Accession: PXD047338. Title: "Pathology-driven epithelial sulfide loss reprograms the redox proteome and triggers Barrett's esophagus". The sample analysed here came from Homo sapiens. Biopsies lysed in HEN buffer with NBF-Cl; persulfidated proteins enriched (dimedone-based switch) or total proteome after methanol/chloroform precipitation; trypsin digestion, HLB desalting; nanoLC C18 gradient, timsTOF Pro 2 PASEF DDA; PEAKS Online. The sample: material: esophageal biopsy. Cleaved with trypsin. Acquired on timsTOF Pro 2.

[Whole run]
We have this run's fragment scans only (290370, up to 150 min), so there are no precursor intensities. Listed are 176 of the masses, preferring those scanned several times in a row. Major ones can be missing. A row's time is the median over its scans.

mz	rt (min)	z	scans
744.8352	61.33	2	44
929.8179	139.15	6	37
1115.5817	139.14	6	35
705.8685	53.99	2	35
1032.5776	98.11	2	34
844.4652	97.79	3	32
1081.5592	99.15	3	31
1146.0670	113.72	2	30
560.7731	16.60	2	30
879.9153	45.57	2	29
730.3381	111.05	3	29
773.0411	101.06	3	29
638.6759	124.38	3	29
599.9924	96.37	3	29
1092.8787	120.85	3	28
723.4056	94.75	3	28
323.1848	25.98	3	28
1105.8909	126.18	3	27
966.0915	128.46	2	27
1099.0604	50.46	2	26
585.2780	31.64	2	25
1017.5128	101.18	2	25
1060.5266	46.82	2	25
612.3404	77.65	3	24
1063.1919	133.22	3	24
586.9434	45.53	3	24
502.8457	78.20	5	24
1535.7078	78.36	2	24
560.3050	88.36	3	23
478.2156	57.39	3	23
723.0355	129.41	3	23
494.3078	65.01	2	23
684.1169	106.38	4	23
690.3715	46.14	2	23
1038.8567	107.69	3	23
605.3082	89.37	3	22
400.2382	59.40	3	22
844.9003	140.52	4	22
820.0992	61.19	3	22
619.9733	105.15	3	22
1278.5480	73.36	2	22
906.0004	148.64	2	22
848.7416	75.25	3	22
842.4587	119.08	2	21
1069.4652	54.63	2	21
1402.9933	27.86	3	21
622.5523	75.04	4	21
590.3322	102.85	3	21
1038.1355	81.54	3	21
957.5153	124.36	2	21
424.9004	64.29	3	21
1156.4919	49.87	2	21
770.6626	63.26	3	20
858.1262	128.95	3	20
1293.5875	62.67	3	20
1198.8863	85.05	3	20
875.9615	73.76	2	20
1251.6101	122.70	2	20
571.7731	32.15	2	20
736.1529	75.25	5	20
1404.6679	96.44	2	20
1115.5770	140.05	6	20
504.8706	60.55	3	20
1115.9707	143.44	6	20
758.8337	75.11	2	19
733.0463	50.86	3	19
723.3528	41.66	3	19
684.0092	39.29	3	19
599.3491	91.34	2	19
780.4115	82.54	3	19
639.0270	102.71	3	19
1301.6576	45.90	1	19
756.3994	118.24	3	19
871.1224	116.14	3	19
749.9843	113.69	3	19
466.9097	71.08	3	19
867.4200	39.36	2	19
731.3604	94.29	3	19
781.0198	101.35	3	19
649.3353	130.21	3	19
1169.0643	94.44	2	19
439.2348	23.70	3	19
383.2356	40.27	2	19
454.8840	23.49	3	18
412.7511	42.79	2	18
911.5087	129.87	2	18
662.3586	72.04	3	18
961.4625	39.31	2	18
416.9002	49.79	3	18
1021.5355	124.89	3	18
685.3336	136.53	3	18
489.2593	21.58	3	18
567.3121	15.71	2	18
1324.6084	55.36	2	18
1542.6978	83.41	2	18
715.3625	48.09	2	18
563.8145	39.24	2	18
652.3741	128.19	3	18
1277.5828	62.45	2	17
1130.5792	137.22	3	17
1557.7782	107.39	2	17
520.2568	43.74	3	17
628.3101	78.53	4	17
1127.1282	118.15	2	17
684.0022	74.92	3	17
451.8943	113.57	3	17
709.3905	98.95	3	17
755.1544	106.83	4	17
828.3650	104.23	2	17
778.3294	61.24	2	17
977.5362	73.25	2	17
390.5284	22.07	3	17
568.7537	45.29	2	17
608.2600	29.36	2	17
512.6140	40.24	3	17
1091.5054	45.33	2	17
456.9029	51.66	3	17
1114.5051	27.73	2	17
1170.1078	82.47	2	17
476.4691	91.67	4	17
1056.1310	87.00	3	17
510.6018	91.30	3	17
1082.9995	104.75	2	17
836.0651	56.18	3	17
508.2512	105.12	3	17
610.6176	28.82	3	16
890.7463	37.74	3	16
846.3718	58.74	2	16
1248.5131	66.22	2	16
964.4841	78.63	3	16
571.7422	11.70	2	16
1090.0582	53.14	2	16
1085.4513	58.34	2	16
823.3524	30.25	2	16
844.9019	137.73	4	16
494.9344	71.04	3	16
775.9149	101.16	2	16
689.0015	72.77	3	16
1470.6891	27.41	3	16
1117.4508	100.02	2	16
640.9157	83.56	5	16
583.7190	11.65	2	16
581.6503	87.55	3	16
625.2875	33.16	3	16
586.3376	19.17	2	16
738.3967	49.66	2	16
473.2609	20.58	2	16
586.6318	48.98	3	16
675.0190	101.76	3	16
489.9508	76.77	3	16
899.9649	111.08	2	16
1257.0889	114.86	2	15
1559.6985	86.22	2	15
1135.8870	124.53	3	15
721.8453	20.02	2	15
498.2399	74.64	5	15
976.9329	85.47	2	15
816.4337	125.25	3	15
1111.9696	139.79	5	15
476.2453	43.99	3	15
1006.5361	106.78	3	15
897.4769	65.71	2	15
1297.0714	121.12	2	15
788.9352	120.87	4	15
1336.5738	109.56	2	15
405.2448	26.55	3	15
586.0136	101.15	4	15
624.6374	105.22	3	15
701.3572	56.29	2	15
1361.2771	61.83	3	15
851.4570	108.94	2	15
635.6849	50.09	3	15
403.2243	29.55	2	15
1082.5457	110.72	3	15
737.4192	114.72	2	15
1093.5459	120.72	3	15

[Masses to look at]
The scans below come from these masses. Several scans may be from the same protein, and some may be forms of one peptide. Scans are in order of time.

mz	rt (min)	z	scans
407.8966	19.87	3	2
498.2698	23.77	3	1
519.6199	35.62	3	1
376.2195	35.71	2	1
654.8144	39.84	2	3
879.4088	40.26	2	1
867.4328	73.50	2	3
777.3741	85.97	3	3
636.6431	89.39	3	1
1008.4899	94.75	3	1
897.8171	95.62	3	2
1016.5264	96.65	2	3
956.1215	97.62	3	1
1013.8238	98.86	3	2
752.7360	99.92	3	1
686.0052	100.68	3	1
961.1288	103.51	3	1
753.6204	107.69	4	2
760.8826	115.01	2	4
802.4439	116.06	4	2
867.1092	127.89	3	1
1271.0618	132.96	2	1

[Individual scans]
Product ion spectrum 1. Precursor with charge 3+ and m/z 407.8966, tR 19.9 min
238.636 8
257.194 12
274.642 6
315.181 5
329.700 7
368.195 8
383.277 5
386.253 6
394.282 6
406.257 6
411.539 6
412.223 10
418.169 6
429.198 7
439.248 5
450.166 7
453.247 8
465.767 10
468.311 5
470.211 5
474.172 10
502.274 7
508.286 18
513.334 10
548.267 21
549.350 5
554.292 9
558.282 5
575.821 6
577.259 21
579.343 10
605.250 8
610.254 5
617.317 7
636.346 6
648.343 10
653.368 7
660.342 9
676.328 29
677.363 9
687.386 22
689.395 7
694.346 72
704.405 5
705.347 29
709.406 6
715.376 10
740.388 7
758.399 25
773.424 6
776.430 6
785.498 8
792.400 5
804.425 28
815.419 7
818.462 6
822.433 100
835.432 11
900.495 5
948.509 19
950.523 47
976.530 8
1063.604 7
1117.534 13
Annotation:
822.433	y7
694.346	y6
950.523	y8
676.328	y6-H2O
804.425	y7-H2O
508.286	y4
1063.604	y9
575.821	y10 2+
Top hit: ASIKKGEDFVK (confident)
From: Malate dehydrogenase, mitochondrial (MDH2, P40926)

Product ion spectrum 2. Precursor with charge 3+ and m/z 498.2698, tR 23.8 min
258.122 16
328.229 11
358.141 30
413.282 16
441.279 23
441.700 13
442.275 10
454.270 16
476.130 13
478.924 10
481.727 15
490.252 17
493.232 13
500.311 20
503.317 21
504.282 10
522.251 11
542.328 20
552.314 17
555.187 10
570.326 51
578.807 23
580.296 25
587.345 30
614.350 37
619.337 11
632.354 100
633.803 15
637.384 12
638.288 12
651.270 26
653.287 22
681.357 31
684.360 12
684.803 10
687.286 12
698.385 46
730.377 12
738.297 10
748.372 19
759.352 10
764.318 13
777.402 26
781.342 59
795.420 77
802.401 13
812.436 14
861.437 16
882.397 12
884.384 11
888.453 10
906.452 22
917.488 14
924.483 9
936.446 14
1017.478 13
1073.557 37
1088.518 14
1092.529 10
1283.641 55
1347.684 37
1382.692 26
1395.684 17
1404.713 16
Annotation:
632.354	y5
795.420	y6
570.326	b5
698.385	b6
1347.684	y11-NH3
614.350	y5-H2O
681.357	b6-NH3
777.402	y6-H2O
441.279	b4
906.452	y7-NH3
503.317	y4
542.328	a5
552.314	b5-H2O
413.282	a4
861.437	b7
Top hit: KQALEQYEEVKK (probable)
From: Switch-associated protein 70 (SWAP70, Q9UH65)

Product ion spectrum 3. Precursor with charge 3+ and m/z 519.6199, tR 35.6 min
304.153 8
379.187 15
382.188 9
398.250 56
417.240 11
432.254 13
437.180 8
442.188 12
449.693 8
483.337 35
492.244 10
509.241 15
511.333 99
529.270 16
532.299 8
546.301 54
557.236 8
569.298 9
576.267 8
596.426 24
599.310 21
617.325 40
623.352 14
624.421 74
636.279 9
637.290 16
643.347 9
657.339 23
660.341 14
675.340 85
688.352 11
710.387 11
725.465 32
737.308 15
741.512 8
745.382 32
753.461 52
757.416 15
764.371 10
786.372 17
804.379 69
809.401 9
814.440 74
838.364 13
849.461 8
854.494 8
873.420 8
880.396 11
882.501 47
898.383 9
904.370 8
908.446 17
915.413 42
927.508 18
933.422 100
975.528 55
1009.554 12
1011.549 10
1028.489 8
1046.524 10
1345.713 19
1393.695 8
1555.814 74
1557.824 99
Annotation:
933.422	y7
511.333	b4
675.340	y5
624.421	b5
804.379	y6
398.250	b3
546.301	y4
753.461	b6
882.501	b7
915.413	y7-H2O
483.337	a4
725.465	a6
596.426	a5
657.339	y5-H2O
786.372	y6-H2O
529.270	y4-NH3
432.254	y3
1046.524	y8
1011.549	b8
1028.489	y8-H2O
Top hit: RLQLLEEENKER (confident)
From: Mitochondrial fission factor (MFF, Q9GZY8)

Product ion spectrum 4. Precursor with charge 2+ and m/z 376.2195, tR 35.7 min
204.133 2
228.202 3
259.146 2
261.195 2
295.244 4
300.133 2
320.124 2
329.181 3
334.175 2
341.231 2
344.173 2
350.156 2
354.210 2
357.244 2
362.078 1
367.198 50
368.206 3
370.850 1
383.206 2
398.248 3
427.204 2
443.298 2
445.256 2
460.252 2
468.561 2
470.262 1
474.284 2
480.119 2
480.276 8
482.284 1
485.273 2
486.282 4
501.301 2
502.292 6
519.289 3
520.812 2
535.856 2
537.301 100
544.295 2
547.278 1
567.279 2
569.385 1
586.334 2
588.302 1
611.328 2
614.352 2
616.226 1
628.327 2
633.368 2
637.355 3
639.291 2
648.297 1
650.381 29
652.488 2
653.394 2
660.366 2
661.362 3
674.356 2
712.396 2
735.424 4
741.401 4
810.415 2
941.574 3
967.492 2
Annotation:
537.301	y5
367.198	y3
650.381	y6
480.276	y4
633.368	y6-NH3
204.133	y2
334.175	internal GLY
Top hit: TLGLYGK (confident)
From: Glutathione S-transferase P (GSTP1, P09211) (or a close relative)

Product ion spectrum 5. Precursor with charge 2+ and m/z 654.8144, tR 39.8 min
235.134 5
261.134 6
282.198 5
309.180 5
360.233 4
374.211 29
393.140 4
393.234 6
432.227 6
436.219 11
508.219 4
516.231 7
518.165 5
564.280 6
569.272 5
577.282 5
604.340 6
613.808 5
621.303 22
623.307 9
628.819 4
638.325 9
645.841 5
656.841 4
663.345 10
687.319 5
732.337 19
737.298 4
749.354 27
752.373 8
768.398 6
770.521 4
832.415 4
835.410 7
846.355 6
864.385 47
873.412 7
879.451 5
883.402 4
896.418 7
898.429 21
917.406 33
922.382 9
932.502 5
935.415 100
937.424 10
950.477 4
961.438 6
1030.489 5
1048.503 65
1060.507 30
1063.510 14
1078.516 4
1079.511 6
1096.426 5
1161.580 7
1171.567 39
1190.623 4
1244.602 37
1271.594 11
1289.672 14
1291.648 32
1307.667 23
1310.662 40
Annotation:
935.415	y8
1048.503	y9
864.385	y7
917.406	y8-H2O
374.211	b3
749.354	y6
621.303	y5
732.337	y6-NH3
436.219	y3
1161.580	y10
873.412	b8
564.280	y4
1030.489	y9-H2O
Top hit: M[Oxidation]LLADQGQSW[Oxidation]K (likely)
From: Glutathione S-transferase P (GSTP1, P09211), if the peptide is right

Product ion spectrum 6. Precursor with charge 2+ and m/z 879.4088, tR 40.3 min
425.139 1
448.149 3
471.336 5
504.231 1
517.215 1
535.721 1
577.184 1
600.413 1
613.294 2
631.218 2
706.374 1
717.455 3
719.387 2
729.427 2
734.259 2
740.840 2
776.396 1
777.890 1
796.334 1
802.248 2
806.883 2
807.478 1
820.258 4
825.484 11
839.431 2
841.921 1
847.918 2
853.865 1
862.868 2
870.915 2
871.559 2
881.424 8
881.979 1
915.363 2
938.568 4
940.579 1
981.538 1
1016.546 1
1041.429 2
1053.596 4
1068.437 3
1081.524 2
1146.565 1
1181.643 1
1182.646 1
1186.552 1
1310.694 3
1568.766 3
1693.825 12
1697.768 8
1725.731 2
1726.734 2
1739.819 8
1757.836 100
Annotation:
1757.836	precursor
825.484	y7
471.336	y4
938.568	y8
1053.596	y9
820.258	b6
1568.766	y13
1310.694	y11
802.248	b6-H2O
870.915	precursor-NH3 2+
807.478	y7-H2O
776.396	y13-NH3 2+
1182.646	y10 13C
1181.643	y10
577.184	b4
Top hit: [Acetyl]-M[Oxidation]EEEQDLPEQPVKK (confident)
From: Protein phosphatase EYA3 (EYA3, Q99504)

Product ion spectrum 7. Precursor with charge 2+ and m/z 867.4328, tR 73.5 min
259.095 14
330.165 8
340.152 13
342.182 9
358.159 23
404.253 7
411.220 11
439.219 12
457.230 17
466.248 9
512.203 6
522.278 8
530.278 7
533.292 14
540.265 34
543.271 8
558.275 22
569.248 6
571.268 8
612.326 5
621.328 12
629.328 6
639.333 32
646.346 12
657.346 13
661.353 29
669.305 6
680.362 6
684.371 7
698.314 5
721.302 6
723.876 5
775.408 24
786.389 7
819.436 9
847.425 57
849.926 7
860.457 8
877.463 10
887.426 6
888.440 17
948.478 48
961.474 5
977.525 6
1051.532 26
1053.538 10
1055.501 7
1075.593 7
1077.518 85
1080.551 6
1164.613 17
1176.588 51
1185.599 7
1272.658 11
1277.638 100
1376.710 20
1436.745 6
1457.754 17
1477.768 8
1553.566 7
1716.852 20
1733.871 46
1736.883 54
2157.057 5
Annotation:
1277.638	y11
1077.518	y9
847.425	y7
1176.588	y10
948.478	y8
1733.871	precursor
540.265	b5-H2O
639.333	y11 2+
661.353	y6
358.159	b3
558.275	b5
1376.710	y12
457.230	b4
1457.754	y13-H2O
259.095	b2
533.292	y5
657.346	b6
340.152	b3-H2O
439.219	b4-H2O
330.165	a3
1055.501	b9-H2O
404.253	y4
786.389	b7
887.426	b8
Top hit: EEVVTVETWQEGSLK (confident)
From: Glutathione S-transferase P (GSTP1, P09211)

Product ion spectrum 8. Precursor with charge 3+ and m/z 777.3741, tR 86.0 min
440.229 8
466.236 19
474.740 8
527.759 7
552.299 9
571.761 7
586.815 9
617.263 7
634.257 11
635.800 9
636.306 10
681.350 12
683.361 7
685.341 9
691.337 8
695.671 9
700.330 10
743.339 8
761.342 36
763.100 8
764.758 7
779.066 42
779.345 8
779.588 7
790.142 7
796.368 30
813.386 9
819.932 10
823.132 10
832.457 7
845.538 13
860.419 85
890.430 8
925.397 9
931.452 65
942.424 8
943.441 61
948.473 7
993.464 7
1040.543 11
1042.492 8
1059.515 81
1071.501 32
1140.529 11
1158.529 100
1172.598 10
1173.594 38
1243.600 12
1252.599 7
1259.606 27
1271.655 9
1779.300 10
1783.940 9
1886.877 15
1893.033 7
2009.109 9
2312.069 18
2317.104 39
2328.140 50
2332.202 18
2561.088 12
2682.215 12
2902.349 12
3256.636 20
Annotation:
1158.529	y9
860.419	b7
1059.515	b9
931.452	b8
943.441	y7
761.342	b6
1071.501	y8
796.368	y6
1259.606	b11
466.236	b8 2+
681.350	y5
1140.529	y9-H2O
636.306	y10 2+
1172.598	b10
700.330	y11 2+
552.299	y4
685.341	b12-H2O 2+
691.337	y11-H2O 2+
743.339	b6-H2O
779.345	y6-NH3
1042.492	b9-NH3
Top hit: KEVM[Oxidation]QEVAQLSQFDEELYK (confident)
From: Serine--tRNA ligase, cytoplasmic (SARS1, P49591)

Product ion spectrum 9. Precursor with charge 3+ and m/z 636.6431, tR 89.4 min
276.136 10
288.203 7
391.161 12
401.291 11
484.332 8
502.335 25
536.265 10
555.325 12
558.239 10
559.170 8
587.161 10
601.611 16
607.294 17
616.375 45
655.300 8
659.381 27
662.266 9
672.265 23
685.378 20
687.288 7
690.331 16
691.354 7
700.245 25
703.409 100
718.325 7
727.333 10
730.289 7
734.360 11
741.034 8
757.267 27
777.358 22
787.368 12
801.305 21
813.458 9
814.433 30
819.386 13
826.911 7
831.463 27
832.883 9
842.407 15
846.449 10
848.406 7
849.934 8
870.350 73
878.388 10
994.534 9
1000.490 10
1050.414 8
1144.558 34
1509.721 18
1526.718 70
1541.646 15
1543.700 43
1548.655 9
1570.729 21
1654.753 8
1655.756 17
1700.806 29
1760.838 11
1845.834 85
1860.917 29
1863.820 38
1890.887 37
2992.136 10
Annotation:
703.409	y6
616.375	y5
814.433	y7-NH3
831.463	y7
700.245	b6
502.335	y4
801.305	b7
391.161	b3
1760.838	y15
401.291	y3
276.136	b2
587.161	b5
994.534	y8
813.458	y7-H2O
484.332	y4-H2O
559.170	a5
288.203	y2
Top hit: FQDGDLTLYQSNTILR with an aluminium ion in place of three protons (+23.958 Da); the site is not settled (probable)
From: Glutathione S-transferase P (GSTP1, P09211)

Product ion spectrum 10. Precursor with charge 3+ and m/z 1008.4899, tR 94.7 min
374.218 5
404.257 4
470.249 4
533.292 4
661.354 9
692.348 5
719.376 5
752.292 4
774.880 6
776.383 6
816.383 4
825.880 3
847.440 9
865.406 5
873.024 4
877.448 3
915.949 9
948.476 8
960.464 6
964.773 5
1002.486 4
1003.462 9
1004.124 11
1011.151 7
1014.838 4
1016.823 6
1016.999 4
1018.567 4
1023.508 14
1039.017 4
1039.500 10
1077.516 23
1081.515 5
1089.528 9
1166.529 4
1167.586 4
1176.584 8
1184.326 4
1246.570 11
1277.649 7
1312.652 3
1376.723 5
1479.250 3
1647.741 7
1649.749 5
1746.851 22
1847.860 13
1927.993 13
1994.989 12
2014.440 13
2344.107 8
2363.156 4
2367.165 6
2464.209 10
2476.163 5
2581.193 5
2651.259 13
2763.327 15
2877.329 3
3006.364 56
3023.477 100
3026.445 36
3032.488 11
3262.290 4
Compared with scan 7, the neutral mass is about 1289.60 Da heavier. Shared peaks include scan 7's y5, y6, y7, y8, y9, y10, y11 and y12. Moved by the same mass: that scan's b3 to 1647.741 (b14 here), b4 to 1746.851 (b15 here), b5 to 1847.860 (b16 here).
Annotation:
3023.477	precursor
1077.516	y9
1746.851	b15
2763.327	y24
1023.508	y17-H2O 2+
1847.860	b16
2464.209	y21
915.949	b16-NH3 2+
847.440	y7
661.354	y6
948.476	y8
1176.584	y10
1647.741	b14
1277.649	y11
960.464	b9
1376.723	y12
374.218	b3
865.406	b15-NH3 2+
533.292	y5
1002.486	precursor-H2O 3+
2363.156	b20
404.257	y4
2877.329	b25
Top hit: M[Oxidation]LLADQGQSW[Oxidation]KEEVVTVETWQEGSLK (likely)
From: Glutathione S-transferase P (GSTP1, P09211), if the peptide is right

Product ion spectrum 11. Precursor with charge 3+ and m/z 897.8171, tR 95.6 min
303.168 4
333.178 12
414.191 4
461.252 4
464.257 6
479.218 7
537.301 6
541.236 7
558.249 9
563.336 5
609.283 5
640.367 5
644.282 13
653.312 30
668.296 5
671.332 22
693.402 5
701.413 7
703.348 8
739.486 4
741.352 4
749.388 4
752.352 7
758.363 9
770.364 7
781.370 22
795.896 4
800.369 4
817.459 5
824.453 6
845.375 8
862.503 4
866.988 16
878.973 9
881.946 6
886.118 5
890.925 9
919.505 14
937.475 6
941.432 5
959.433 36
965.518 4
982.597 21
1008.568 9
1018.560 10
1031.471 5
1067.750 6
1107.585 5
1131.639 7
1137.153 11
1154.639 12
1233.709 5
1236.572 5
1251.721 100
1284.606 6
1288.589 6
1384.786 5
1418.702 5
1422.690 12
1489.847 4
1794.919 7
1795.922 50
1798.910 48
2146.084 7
Annotation:
1251.721	y13
959.433	b9
653.312	b6-H2O
671.332	b6
982.597	y10
866.988	y18 2+
1422.690	b14-H2O
558.249	b5
758.363	b7
701.413	y7
1233.709	y13-H2O
1236.572	b12-H2O
941.432	b9-H2O
Top hit: QETAQISSNPPTSVPTAPALSSVIAPK (probable)
From: TOM1-like protein 1 (TOM1L1, O75674)

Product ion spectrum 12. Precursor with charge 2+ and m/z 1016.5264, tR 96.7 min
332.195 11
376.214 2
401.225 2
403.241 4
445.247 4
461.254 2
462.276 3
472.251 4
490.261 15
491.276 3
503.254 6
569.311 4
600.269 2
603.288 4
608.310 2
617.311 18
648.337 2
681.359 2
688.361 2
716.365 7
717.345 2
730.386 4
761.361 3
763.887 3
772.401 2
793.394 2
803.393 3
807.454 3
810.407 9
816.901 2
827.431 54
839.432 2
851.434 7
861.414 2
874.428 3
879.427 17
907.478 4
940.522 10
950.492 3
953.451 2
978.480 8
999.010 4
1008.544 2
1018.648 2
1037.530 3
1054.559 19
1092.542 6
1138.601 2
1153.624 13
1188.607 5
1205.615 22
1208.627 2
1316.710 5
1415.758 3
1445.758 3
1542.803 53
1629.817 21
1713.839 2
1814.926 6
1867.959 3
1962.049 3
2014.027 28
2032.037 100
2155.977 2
Annotation:
827.431	y8
1542.803	y14
1205.615	b11
1629.817	y15
1054.559	y10
617.311	y6
879.427	b8
490.261	b5
1153.624	y11
332.195	b3
940.522	y9
810.407	y8-NH3
978.480	b9
716.365	b7
851.434	a8
1092.542	b10
503.254	y5
1188.607	b11-NH3
1316.710	y12
730.386	y7
403.241	b4
472.251	b5-H2O
907.478	y17 2+
569.311	b6-H2O
1415.758	b13
1445.758	y13
1037.530	y10-NH3
1867.959	b18-H2O
600.269	y6-NH3
861.414	b8-H2O
Top hit: AFLASPEYVNLPINGNGKQ (confident)
From: Glutathione S-transferase P (GSTP1, P09211)

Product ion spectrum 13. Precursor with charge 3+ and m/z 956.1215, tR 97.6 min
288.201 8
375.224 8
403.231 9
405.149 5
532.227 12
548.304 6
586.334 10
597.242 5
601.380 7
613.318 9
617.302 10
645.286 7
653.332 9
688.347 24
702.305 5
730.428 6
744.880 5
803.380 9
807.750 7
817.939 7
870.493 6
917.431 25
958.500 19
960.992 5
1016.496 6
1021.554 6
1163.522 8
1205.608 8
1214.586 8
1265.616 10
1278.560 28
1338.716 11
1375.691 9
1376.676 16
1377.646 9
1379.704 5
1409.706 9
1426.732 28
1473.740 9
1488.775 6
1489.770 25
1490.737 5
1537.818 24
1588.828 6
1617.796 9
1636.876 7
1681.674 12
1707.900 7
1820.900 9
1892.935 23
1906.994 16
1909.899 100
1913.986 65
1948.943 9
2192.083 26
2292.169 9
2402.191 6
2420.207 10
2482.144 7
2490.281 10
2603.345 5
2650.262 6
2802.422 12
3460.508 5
Annotation:
1278.560	y11
917.431	y8
1489.770	b14 13C
688.347	b13 2+
958.500	b9-H2O
617.302	b11 2+
1375.691	b13
1377.646	y12
1948.943	b18
403.231	y3
803.380	y7
1163.522	y10
288.201	y2
1016.496	y9
548.304	b5
1488.775	b14
1490.737	y13
744.880	b14 2+
Top hit: TLGLYGKDQQEAALVDM[Oxidation]VNDGVEDLR isolated at M+1 (likely) or TLGLYGKDQQ[Deamidated]EAALVDM[Oxidation]VNDGVEDLR (unlikely)
From: Glutathione S-transferase P (GSTP1, P09211)

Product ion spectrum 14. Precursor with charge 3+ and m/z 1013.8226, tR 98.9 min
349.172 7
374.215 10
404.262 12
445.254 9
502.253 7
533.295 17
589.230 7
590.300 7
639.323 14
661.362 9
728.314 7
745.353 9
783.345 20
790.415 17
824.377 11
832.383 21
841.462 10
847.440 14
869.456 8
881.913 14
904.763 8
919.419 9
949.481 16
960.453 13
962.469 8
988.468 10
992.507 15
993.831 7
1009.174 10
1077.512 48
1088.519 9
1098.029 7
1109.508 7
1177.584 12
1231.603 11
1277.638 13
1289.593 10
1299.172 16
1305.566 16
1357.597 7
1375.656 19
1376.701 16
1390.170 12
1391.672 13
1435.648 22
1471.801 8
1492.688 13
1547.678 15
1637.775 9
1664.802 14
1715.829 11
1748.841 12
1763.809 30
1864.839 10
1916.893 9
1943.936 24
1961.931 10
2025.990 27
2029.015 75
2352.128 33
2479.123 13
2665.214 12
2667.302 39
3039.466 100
Against scan 7, the neutral mass is about 1305.59 Da heavier. The peaks in common include that scan's y5, y6, y7, y9, y11, y11 2+ and y12.
Annotation:
3039.466	precursor
1077.512	y9
2352.128	y20
1435.648	b12
832.383	b14 2+
533.295	y5
1376.701	y12
1547.678	b13-NH3
881.913	b15 2+
847.440	y7
639.323	y11 2+
1277.638	y11
960.453	b9
1390.170	y24 2+
1231.603	y21-H2O 2+
1715.829	y15-H2O
1289.593	b11-NH3
374.215	b3
1088.519	b19-NH3 2+
661.362	y6
445.254	b4
745.353	b7
728.314	b7-NH3
Top hit: M[Oxidation]LLADQGQSW[Dioxidation]KEEVVTVETWQEGSLK (probable)
From: Glutathione S-transferase P (GSTP1, P09211)

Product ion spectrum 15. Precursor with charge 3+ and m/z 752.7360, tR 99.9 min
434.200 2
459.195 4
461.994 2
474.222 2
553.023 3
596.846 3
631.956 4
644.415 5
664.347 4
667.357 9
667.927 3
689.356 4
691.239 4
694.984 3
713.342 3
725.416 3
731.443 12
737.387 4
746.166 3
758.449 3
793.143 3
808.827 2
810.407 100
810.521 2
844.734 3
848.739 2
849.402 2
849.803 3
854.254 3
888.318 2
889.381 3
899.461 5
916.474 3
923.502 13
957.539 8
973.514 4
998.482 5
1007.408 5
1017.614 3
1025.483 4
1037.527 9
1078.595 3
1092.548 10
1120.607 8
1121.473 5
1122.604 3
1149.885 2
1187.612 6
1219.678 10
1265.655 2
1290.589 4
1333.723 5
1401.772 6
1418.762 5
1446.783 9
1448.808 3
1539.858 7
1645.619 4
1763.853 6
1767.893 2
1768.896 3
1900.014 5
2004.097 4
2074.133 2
Annotation:
810.407	y8
923.502	y9
731.443	b7
1219.678	b11
667.357	b12 2+
1037.527	y10
1446.783	b13
957.539	b9
1120.607	b10
1333.723	b12
644.415	b6
Top hit: LKAFLASPEYVNLPIN[Ammonia-loss]GNGKQ (unlikely) or LKAFLASPEYVNLPINGN[Ammonia-loss]GKQ (unlikely) or LKAFLASPEYVNLPINGNGKQ[Ammonia-loss] (unlikely)
These differ only in where the modification sits.
From: Glutathione S-transferase P (GSTP1, P09211), if the peptide is right

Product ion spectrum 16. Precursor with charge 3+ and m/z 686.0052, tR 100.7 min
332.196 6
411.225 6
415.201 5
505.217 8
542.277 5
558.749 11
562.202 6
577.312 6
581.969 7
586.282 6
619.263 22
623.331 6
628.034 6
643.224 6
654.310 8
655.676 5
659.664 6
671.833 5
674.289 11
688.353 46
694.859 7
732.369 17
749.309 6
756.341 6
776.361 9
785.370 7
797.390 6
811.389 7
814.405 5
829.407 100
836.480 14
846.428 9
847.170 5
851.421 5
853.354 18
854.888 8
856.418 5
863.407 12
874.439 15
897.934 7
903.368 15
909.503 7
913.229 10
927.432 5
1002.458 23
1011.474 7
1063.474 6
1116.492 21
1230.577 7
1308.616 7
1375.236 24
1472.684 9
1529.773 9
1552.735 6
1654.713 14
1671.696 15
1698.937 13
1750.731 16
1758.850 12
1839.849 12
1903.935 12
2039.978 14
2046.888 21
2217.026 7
Annotation:
1002.458	b9
1116.492	b10
903.368	b8
1308.616	b12-H2O
332.196	b3
577.312	y11 2+
Top hit: AFLASPEYVNLPINGNGKQ with an aluminium ion in place of three protons (+23.958 Da); the site is not settled (unlikely)
From: Glutathione S-transferase P (GSTP1, P09211), if the peptide is right

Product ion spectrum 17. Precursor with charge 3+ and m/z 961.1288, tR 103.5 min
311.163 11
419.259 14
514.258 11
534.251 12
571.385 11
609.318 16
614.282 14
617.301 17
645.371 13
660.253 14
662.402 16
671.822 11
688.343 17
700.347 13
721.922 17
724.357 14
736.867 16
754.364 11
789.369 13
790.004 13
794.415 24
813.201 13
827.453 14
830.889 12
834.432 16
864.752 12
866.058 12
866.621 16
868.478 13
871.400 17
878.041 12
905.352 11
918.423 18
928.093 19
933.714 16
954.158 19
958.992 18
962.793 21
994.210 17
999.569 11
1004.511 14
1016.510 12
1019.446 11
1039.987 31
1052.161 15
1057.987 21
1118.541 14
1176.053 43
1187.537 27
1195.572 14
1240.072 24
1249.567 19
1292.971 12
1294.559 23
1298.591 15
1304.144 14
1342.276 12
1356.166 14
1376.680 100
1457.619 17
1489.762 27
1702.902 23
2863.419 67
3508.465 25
Annotation:
1039.987	b19 2+
794.415	b15 2+
1240.072	b23 2+
1294.559	y11
617.301	b11 2+
688.343	b13 2+
789.369	y14 2+
1016.510	y9
514.258	y4-H2O
Top hit: TLGLYGKDQQEAALVDM[Dioxidation]VNDGVEDLR (unlikely)
From: Glutathione S-transferase P (GSTP1, P09211), if the peptide is right

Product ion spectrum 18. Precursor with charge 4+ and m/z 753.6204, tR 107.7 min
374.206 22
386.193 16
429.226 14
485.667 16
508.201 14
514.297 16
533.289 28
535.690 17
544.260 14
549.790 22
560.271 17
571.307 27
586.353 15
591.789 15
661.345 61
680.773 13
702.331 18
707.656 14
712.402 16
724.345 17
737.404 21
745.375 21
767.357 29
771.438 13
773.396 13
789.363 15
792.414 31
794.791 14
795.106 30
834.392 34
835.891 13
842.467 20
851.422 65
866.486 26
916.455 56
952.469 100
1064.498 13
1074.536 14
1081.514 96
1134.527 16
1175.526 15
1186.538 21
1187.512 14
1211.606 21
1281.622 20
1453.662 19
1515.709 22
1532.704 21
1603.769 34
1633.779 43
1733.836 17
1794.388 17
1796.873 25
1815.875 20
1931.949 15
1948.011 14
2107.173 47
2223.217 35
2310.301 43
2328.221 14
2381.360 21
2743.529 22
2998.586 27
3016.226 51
Annotation:
952.469	y8
1081.514	y9
851.422	y7
661.345	y6
916.455	b16 2+
834.392	y7-NH3
533.289	y5
374.206	b3
1532.704	b13
1281.622	y11
702.331	b12 2+
560.271	b5
1064.498	y9-NH3
Top hit: M[Oxidation]LLADQGQSWKEEVVTVETW[Trp->Kynurenin]QEGSLK (possible)
From: Glutathione S-transferase P (GSTP1, P09211), if the peptide is right

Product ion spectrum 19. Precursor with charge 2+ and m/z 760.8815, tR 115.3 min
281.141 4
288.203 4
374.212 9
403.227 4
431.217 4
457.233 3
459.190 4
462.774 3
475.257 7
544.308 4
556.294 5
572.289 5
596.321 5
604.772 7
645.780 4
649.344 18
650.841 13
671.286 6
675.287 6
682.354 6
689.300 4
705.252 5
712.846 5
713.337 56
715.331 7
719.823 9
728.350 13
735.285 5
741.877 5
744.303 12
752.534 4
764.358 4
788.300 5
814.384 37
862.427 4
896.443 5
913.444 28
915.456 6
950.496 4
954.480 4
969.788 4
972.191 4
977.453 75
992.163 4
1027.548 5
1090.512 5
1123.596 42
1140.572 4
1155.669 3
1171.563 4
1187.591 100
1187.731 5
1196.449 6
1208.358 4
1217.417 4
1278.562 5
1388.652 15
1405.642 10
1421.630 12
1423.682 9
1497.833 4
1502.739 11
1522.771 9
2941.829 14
Annotation:
1187.591	y9
977.453	y7
713.337	y5
814.384	y6
649.344	y5-CH4SO
650.841	y10 2+
1090.512	y8
544.308	b5
Top hit: GYIPIYTPFFM[Oxidation]R (probable)
From: Serine--tRNA ligase, cytoplasmic (SARS1, P49591)

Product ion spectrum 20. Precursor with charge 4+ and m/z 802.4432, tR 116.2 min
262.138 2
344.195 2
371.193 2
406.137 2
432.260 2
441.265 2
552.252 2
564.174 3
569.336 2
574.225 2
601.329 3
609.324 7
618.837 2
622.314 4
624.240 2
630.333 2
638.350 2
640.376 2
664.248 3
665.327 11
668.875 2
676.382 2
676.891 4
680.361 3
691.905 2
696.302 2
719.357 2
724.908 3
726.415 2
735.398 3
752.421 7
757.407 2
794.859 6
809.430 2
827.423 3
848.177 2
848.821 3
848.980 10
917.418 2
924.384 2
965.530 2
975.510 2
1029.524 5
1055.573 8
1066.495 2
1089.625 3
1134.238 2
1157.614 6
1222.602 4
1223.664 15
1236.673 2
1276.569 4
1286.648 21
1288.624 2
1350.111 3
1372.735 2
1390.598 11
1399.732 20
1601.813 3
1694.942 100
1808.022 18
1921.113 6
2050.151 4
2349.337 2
Annotation:
1694.942	y15
1286.648	b11
1399.732	b12
1808.022	y16
1223.664	y11
665.327	b5
1055.573	y9
1157.614	b10
1921.113	y17
1029.524	b9
2050.151	y18
827.423	y7-H2O
1089.625	y19 2+
552.252	internal KEFM[Oxidation]
638.350	internal PGLQEL
676.382	y12 2+
344.195	internal PFV
371.193	internal LQE
Top hit: LKEFM[Oxidation]PPGLQELIPFVKPAPIEQEPSKK (probable)
From: Serine--tRNA ligase, cytoplasmic (SARS1, P49591)

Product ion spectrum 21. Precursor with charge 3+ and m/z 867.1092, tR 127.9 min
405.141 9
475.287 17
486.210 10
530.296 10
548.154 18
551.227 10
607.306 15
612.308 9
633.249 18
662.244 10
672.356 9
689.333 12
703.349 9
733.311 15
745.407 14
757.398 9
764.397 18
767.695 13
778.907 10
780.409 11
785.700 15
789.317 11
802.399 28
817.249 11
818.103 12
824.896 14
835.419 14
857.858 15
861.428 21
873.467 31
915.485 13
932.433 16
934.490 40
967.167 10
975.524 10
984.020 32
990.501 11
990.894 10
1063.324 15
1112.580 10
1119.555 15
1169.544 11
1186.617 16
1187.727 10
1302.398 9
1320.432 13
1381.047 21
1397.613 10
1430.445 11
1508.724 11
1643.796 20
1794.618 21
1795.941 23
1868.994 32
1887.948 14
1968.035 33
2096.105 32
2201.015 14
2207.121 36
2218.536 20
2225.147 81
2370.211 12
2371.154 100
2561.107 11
Annotation:
2371.154	y20
934.490	y16 2+
2207.121	y19-NH3
984.020	y17 2+
2096.105	y18
861.428	precursor-NH3 3+
633.249	b5
475.287	y8 2+
486.210	b4-H2O
1112.580	y19 2+
975.524	y17-NH3 2+
405.141	internal M[Oxidation]QE
Top hit: EVM[Oxidation]QEVAQLSQFDEELYKVIGK (probable)
From: Serine--tRNA ligase, cytoplasmic (SARS1, P49591)

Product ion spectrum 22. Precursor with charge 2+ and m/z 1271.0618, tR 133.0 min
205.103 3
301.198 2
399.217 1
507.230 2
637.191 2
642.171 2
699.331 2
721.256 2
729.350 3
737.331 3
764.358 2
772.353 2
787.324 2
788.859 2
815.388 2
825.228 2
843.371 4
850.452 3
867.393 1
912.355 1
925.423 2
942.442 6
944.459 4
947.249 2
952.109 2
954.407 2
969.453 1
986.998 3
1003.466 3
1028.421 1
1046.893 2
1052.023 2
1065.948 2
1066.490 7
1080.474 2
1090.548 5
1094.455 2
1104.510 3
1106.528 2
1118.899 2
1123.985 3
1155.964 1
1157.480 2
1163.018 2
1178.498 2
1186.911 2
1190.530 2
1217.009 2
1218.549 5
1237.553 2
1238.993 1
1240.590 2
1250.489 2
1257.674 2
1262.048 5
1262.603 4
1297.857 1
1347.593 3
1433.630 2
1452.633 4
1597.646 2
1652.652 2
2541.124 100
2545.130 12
Annotation:
1066.490	b21 2+
942.442	b10
1262.048	precursor-H2O 2+
1218.549	b12
843.371	b9
1452.633	y13
1123.985	b22 2+
1347.593	b13
925.423	b10-NH3
1080.474	y9
772.353	b8
Top hit: DKPSGDTAAVFEEGGDVDDLLDM[Dioxidation]I (possible)
From: X-ray repair cross-complementing protein 5 (XRCC5, P13010), if the peptide is right

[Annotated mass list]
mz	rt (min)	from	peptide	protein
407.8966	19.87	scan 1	ASIKKGEDFVK	MDH2
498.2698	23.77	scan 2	KQALEQYEEVKK	SWAP70
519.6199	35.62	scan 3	RLQLLEEENKER	MFF
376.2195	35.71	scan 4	TLGLYGK	GSTP1 (or a close relative)
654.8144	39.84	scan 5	M[Oxidation]LLADQGQSW[Oxidation]K (uncertain)	GSTP1, if the peptide is right
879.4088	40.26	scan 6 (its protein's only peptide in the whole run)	[Acetyl]-M[Oxidation]EEEQDLPEQPVKK	EYA3 (rests on one peptide)
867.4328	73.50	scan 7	EEVVTVETWQEGSLK	GSTP1
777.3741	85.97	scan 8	KEVM[Oxidation]QEVAQLSQFDEELYK	SARS1
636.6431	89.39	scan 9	FQDGDLTLYQSNTILR plus an aluminium ion in place of three protons (+23.958 Da), site not determined	GSTP1
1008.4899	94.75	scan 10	M[Oxidation]LLADQGQSW[Oxidation]KEEVVTVETWQEGSLK (uncertain)	GSTP1, if the peptide is right
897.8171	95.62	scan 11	QETAQISSNPPTSVPTAPALSSVIAPK	TOM1L1
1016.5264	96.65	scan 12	AFLASPEYVNLPINGNGKQ	GSTP1
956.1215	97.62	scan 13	TLGLYGKDQQEAALVDM[Oxidation]VNDGVEDLR isolated at M+1 (modification uncertain)	GSTP1
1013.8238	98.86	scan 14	M[Oxidation]LLADQGQSW[Dioxidation]KEEVVTVETWQEGSLK	GSTP1
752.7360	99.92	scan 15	LKAFLASPEYVNLPIN[Ammonia-loss]GNGKQ (only a guess)	GSTP1, if the peptide is right
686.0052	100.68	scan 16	AFLASPEYVNLPINGNGKQ with an aluminium ion in place of three protons (+23.958 Da); the site is not settled (only a guess)	GSTP1, if the peptide is right
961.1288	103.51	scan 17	TLGLYGKDQQEAALVDM[Dioxidation]VNDGVEDLR (only a guess)	GSTP1, if the peptide is right
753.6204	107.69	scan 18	M[Oxidation]LLADQGQSWKEEVVTVETW[Trp->Kynurenin]QEGSLK (only a guess)	GSTP1, if the peptide is right
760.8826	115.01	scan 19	GYIPIYTPFFM[Oxidation]R	SARS1
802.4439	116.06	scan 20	LKEFM[Oxidation]PPGLQELIPFVKPAPIEQEPSKK	SARS1
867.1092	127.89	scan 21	EVM[Oxidation]QEVAQLSQFDEELYKVIGK	SARS1
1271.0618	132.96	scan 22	DKPSGDTAAVFEEGGDVDDLLDM[Dioxidation]I (only a guess)	XRCC5, if the peptide is right

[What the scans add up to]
- Scans 4, 7, 9, 12, 13 and 14: 6 peptides of Glutathione S-transferase P (GSTP1, P09211). These scans cover residues 20-45, 56-71, 76-101 and 192-210 of its 210 residues. 1 of the peptides could also come from a close relative. Scans 5, 10, 15, 16, 17 and 18 may belong here too.
- Scans 8, 19, 20 and 21: 4 peptides of Serine--tRNA ligase, cytoplasmic (SARS1, P49591). These scans cover residues 219-253 and 456-483 of its 514 residues.